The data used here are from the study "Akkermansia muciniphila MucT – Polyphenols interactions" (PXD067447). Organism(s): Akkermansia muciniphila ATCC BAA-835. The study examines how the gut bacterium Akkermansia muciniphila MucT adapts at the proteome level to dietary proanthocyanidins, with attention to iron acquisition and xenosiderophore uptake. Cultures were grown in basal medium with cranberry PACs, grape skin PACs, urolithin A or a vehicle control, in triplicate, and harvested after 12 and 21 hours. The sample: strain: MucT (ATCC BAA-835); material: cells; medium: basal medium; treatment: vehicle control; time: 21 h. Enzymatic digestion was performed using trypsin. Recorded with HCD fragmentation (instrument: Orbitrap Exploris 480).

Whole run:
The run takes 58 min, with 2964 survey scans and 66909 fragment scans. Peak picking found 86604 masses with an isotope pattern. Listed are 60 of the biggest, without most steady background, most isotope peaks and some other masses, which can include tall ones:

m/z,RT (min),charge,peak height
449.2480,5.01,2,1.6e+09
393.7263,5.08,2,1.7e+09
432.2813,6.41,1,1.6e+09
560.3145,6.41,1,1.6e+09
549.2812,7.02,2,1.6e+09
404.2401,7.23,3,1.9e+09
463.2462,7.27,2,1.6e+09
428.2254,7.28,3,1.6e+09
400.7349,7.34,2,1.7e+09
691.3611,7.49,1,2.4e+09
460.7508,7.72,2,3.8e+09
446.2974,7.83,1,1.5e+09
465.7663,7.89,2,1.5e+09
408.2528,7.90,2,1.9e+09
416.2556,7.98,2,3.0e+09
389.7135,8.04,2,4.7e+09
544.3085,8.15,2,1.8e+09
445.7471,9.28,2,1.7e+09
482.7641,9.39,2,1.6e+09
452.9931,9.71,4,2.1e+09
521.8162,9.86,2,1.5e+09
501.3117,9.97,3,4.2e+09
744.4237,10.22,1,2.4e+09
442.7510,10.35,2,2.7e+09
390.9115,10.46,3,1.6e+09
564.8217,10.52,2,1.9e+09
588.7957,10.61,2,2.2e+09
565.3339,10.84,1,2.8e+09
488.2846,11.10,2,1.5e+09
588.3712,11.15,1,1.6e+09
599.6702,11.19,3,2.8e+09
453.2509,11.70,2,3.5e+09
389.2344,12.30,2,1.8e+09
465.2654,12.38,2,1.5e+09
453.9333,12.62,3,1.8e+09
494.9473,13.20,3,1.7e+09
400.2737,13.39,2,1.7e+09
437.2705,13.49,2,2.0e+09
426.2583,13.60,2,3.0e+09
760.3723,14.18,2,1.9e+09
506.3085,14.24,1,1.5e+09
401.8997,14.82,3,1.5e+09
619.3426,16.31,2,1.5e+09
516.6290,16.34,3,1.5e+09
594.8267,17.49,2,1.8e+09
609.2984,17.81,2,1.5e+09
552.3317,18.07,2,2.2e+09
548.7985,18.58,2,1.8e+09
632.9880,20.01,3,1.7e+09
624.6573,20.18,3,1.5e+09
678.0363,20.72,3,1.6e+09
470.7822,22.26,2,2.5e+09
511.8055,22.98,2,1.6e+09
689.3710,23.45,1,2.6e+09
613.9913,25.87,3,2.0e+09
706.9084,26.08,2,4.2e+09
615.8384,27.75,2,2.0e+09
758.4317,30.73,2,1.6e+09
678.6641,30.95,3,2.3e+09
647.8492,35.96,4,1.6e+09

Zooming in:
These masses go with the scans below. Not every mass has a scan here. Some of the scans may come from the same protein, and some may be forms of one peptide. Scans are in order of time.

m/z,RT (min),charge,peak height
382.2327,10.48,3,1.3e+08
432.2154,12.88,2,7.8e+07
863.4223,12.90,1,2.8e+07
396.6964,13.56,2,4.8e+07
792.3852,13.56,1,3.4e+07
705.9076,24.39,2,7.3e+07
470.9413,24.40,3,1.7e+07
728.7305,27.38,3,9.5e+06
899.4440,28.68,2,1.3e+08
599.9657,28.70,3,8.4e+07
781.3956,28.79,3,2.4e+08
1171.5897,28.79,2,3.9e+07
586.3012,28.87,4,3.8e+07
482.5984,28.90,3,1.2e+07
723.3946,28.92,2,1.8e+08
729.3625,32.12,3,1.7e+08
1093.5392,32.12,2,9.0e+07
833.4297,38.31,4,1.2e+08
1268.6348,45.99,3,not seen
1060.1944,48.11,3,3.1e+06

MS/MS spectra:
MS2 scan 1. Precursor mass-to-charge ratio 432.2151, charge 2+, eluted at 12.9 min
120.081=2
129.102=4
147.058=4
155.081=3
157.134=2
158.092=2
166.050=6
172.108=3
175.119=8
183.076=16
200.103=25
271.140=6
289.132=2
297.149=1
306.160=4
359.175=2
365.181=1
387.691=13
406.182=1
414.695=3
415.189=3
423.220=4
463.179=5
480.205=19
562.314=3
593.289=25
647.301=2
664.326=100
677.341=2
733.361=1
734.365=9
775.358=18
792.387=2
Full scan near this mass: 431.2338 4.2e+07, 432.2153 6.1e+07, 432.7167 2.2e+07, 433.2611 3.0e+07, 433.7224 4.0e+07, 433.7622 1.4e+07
Proposed sequence: AQALC[Propionamide]MR
Match confidence: 90%
Fragment ions: 158.09: y1-17, 172.11: a2, 175.12: y1, 183.08: b2-17, 200.10: b2, 271.14: b3, 289.13: y2-17, 297.15: y4^2, 306.16: y2, 359.18: int. ALC[Propionamide], 463.18: y3-17, 480.21: y3, 593.29: y4, 647.30: y5-17, 664.33: y5, 775.36: y6-17, 792.39: y6

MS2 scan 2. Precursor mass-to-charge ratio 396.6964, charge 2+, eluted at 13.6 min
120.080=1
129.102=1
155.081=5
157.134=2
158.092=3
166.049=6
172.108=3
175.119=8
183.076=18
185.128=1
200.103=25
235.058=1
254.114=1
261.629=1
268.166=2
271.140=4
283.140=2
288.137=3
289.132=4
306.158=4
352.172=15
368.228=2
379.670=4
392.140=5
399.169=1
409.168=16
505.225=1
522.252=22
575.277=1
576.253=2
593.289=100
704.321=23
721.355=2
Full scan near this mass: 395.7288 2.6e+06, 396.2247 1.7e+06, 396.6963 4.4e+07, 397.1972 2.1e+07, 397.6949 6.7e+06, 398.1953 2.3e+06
Relative to scan 1, the neutral mass is about 71.04 Da lighter. Recurring here: scan 1's b2, b3, y1 and y2. Moved by the same mass, divided by the ion's charge: that scan's y3 to 409.17, y4 to 522.25, y4^2 to 261.63, y5 to 593.29.
Proposed sequence: AQALCMR
Match confidence: 99%
Fragment ions: 157.13: int. AL-28, 158.09: y1-17, 172.11: a2, 175.12: y1, 183.08: b2-17, 185.13: int. AL, 200.10: b2, 235.06: int. CM, 254.11: b3-17, 261.63: y4^2, 271.14: b3, 288.14: int. ALC, 289.13: y2-17, 306.16: y2, 392.14: y3-17, 409.17: y3, 505.23: y4-17, 522.25: y4, 593.29: y5, 704.32: y6-17

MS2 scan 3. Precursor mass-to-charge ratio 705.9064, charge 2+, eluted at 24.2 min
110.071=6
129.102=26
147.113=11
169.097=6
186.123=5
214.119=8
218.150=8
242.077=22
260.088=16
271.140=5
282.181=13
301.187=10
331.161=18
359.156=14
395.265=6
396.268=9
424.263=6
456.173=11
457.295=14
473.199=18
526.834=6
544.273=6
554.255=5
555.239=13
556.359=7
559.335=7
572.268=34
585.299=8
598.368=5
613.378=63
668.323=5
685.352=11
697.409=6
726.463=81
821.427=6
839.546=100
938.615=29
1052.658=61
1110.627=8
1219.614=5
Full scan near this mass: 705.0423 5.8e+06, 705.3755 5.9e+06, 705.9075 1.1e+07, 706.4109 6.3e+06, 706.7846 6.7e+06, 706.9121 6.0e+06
Proposed sequence: DSGVNVIIGVRPGK
Match confidence: 99%
Fragment ions: 129.10: y1-18, 147.11: y1, 186.12: y2-18, 214.12: int. VN, 242.08: b3-18, 260.09: b3, 271.14: int. GVN, 301.19: y3, 331.16: a4, 359.16: b4, 456.17: b5-17, 473.20: b5, 526.83: y10^2, 544.27: a6, 554.26: b6-18, 555.24: b6-17, 556.36: y5, 572.27: b6, 613.38: y6, 668.32: b7-17, 685.35: b7, 726.46: y7, 839.55: y8, 938.62: y9, 1052.66: y10, 1110.63: b11

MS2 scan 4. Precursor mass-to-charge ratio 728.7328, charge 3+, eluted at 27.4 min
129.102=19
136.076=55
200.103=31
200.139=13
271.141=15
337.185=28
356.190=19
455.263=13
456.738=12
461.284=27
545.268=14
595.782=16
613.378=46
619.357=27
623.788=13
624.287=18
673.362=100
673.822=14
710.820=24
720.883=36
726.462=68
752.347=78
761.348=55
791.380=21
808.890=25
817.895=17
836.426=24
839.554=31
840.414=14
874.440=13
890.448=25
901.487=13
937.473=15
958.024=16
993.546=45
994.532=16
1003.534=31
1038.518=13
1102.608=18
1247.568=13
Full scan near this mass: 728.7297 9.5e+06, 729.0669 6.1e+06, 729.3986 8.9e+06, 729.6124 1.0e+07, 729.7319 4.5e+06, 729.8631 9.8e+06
Compared with scan 3, this peptide measures about 773.38 Da heavier. The peaks in common include scan 3's y6, y7 and y8.
Proposed sequence: AQALCMRDSGVNVIIGVRPGK
Match confidence: 90%
Fragment ions: 129.10: y1-18, 200.10: b2, 271.14: b3, 613.38: y6, 623.79: b12^2, 624.29: b12^2 isotope, 726.46: y7, 839.55: y8

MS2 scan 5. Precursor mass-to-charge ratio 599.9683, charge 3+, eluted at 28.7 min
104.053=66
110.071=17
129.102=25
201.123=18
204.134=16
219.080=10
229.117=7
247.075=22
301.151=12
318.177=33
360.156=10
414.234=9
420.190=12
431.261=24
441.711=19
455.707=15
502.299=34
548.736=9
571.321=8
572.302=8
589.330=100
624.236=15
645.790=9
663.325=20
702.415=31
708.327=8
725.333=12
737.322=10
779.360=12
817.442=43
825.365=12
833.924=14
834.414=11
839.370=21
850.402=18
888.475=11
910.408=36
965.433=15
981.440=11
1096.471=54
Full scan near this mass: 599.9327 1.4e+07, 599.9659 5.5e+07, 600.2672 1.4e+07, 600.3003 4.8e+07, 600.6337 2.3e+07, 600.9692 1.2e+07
Proposed sequence: MDIIHDNAADLSALNGK
Match confidence: 99%
Fragment ions: 104.05: immonium M, 110.07: immonium H, 129.10: y1-18, 201.12: int. LS, 204.13: y2, 219.08: a2, 229.12: int. DI, 247.08: b2, 301.15: y3-17, 318.18: y3, 360.16: b3, 414.23: y4-17, 420.19: b7^2, 431.26: y4, 455.71: b8^2, 502.30: y5, 548.74: b10^2, 571.32: y6-18, 572.30: y6-17, 589.33: y6, 663.33: y13^2, 702.42: y7, 725.33: b6, 817.44: y8, 833.92: y16^2, 839.37: b7, 888.48: y9, 910.41: b8, 981.44: b9, 1096.47: b10

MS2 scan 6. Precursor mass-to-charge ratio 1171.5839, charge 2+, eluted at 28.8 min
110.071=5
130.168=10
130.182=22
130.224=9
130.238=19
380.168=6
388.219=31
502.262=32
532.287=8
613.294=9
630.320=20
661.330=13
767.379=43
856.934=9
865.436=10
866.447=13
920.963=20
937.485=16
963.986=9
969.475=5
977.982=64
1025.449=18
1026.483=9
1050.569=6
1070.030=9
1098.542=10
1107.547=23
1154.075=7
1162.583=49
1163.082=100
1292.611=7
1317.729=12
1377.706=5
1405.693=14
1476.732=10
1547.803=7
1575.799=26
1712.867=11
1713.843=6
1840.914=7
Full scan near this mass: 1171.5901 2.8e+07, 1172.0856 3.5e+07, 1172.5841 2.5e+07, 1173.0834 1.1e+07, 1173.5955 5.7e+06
Proposed sequence: RVFEEGFGCPGLIAVHQNPSGK
Match confidence: 90%
Fragment ions: 110.07: immonium H, 380.17: int. HQN, 388.22: y4, 502.26: y5, 532.29: b4, 613.29: y6-17, 630.32: y6, 661.33: b5, 767.38: y7, 856.93: b16^2, 866.45: y8, 920.96: b17^2, 937.49: y9, 969.48: b18-17^2, 977.98: b18^2, 1025.45: b9, 1050.57: y10, 1070.03: b20^2, 1098.54: b21^2, 1162.58: p-18^2, 1163.08: p-17^2, 1292.61: b12, 1317.73: y13, 1377.71: a13, 1405.69: b13, 1476.73: b14, 1547.80: a15, 1575.80: b15, 1712.87: b16, 1840.91: b17

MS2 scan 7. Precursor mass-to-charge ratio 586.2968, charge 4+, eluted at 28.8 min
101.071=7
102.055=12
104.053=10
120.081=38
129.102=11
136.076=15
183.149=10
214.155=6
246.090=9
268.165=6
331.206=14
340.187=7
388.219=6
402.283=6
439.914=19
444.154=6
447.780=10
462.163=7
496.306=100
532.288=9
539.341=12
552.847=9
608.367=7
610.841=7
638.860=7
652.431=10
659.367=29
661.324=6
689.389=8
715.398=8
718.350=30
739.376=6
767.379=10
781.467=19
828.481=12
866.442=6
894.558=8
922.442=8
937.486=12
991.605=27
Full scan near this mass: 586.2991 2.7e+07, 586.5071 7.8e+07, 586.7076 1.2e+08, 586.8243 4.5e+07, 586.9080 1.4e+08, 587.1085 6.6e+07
Same neutral mass as scan 6, in a different charge state and at about the same time. The peaks in common include that scan's b4, b5, y4, y7, y8 and y9.
Proposed sequence: RVFEEGFGCPGLIAVHQNPSGK
Match confidence: 99%
Fragment ions: 101.07: immonium Q, 102.06: immonium E, 120.08: b2-17^2, 129.10: y1-18, 268.17: int. PGL, 388.22: y4, 439.91: y13^3, 532.29: b4, 610.84: y12^2, 659.37: y13^2, 661.32: b5, 718.35: b6, 739.38: y15^2, 767.38: y7, 866.44: y8, 922.44: b8, 937.49: y9
Looks chimeric with: MNSEPSNVVKFYNGEQIPLELHKVR (5+), giving 246.09: b2, 402.28: y3, 462.16: b4, 539.34: y4, 781.47: y6, 894.56: y7, 991.61: y8

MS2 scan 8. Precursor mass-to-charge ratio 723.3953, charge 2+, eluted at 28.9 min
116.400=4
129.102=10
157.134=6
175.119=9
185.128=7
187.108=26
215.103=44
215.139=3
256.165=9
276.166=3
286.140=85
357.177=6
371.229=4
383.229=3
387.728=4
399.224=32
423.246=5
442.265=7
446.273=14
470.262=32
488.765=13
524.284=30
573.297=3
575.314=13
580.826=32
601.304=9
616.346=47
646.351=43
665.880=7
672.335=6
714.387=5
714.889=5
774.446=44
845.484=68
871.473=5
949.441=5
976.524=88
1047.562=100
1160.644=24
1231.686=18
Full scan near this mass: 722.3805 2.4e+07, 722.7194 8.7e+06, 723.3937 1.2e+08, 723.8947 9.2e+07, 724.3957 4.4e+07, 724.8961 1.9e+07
Proposed sequence: DVALAMAKAEGLTR
Match confidence: 99%
Fragment ions: 157.13: int. AL-28, 175.12: y1, 185.13: int. AL, 187.11: a2, 215.10: b2, 215.14: int. LT, 256.17: int. ALA, 276.17: y2, 286.14: b3, 371.23: a4, 387.73: y7^2, 399.22: b4, 423.25: y8^2, 442.27: a5, 446.27: y4, 470.26: b5, 488.77: y9^2, 524.28: y10^2, 575.31: y5, 580.83: y11^2, 601.30: b6, 616.35: y12^2, 646.35: y6, 665.88: y13^2, 672.34: b7, 714.39: p-18^2, 714.89: p-18^2 isotope, 774.45: y7, 845.48: y8, 871.47: b9, 976.52: y9, 1047.56: y10, 1160.64: y11, 1231.69: y12

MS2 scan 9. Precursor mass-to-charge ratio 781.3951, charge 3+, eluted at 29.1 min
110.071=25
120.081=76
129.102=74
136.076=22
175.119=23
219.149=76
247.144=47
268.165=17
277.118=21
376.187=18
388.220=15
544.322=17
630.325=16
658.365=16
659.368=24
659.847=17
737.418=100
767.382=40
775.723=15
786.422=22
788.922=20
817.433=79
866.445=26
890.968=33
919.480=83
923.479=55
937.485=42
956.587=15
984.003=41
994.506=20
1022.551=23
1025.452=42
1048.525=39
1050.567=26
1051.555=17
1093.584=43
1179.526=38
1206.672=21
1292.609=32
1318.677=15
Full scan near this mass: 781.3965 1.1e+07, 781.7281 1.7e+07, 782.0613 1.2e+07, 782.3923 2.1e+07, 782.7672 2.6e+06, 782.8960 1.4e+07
The same neutral mass and time as scan 6, whose b9, b12, y4, y6, y7, y8, y9 and y10 are here too. So this is probably the same peptide, although on its own this scan gives no match.
Proposed sequence: no peptide assigned

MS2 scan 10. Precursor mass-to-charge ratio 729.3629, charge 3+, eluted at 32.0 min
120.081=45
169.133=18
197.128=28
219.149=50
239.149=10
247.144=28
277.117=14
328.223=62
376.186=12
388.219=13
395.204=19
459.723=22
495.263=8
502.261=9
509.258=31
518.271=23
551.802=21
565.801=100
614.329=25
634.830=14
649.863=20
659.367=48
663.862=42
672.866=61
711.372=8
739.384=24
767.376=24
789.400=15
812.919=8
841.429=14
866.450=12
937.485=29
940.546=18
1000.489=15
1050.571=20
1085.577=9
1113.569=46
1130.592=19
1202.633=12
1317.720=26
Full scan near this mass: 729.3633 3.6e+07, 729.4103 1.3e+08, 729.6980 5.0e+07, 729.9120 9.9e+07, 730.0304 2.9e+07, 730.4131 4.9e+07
Relative to scan 6, the neutral mass is about 156.09 Da lighter. Recurring here: that scan's y4, y5, y7, y8, y9, y10 and y13.
Proposed sequence: VFEEGFGCPGLIAVHQNPSGK
Match confidence: 99%
Fragment ions: 120.08: immonium F, 219.15: a2, 247.14: b2, 376.19: b3, 388.22: y4, 502.26: y5, 659.37: y13^2, 739.38: y15^2, 767.38: y7, 812.92: y16^2, 841.43: y17^2, 866.45: y8, 937.49: y9, 1050.57: y10, 1317.72: y13

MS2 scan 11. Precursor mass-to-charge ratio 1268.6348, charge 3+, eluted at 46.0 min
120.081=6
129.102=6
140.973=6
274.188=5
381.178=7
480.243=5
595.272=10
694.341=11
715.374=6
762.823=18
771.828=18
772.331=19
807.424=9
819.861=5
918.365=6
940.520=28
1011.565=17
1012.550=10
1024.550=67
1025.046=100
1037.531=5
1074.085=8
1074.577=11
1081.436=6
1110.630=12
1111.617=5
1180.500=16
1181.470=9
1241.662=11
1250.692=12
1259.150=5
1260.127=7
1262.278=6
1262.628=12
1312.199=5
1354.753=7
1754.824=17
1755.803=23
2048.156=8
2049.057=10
Proposed sequence: TLCCSHGFAYVFNTIVPPADVDVIMVAPKGPGTEVR
Match confidence: 90%
Fragment ions: 120.08: immonium F, 274.19: y2, 381.18: int. PPAD, 480.24: int. PPADV, 595.27: int. PPADVD, 715.37: y7, 940.52: y9, 1011.57: y10, 1024.55: y20^2, 1025.05: y20^2 isotope, 1074.09: y21^2, 1074.58: y21^2 isotope, 1110.63: y11, 1241.66: y12, 1262.63: p-18^3, 1354.75: y13

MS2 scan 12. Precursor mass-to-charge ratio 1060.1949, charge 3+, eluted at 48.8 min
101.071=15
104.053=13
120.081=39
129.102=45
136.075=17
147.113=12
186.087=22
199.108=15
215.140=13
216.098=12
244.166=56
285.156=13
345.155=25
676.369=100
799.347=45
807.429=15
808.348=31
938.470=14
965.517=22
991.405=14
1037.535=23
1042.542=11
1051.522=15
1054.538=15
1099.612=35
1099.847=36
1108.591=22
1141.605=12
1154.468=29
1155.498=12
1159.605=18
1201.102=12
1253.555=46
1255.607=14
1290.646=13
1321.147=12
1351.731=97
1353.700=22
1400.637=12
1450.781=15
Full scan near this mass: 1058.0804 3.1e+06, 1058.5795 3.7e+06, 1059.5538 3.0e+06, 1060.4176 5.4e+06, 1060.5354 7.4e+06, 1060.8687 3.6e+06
Proposed sequence: TLC[Propionamide]CSHGFAYVFNTIVPPADVDVIMVAPK
Match confidence: 35%
Fragment ions: 104.05: immonium M, 120.08: immonium F, 129.10: y1-18, 136.08: immonium Y, 147.11: y1, 215.14: b2, 216.10: int. NT, 244.17: y2, 676.37: y13^2, 799.35: b14-18^2, 808.35: b14^2, 991.41: b9, 1054.54: p-17^3, 1154.47: b10, 1253.56: b11, 1351.73: y13, 1400.64: b12, 1450.78: y14

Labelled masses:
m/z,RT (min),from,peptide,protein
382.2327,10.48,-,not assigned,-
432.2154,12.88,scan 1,AQALC[Propionamide]MR,ilvC
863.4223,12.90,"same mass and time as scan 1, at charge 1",AQALC[Propionamide]MR,ilvC
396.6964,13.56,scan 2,AQALCMR,ilvC
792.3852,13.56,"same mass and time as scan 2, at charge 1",AQALCMR,ilvC
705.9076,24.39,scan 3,DSGVNVIIGVRPGK,ilvC
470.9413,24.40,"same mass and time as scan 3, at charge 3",DSGVNVIIGVRPGK,ilvC
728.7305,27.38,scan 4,AQALCMRDSGVNVIIGVRPGK,ilvC
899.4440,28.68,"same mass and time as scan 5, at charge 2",MDIIHDNAADLSALNGK,ilvC
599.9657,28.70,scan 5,MDIIHDNAADLSALNGK,ilvC
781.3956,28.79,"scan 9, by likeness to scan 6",RVFEEGFGCPGLIAVHQNPSGK,ilvC
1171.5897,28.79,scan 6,RVFEEGFGCPGLIAVHQNPSGK,ilvC
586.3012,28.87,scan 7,RVFEEGFGCPGLIAVHQNPSGK,ilvC
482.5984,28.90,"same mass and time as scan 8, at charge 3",DVALAMAKAEGLTR,ilvC
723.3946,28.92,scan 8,DVALAMAKAEGLTR,ilvC
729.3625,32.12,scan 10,VFEEGFGCPGLIAVHQNPSGK,ilvC
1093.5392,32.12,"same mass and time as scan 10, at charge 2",VFEEGFGCPGLIAVHQNPSGK,ilvC
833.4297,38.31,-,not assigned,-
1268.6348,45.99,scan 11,TLCCSHGFAYVFNTIVPPADVDVIMVAPKGPGTEVR,ilvC
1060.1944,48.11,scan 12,TLC[Propionamide]CSHGFAYVFNTIVPPADVDVIMVAPK (only a guess),"ilvC, if the peptide is right"

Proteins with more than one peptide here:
- Scans 1, 2, 3, 4, 5, 6, 7, 8, 10 and 11: 8 peptides of Ketol-acid reductoisomerase (NADP(+)) (ilvC, B2URB8). These scans cover residues 1-17, 30-50, 101-158 and 161-174 of its 326 residues. Scan 12 may belong here too.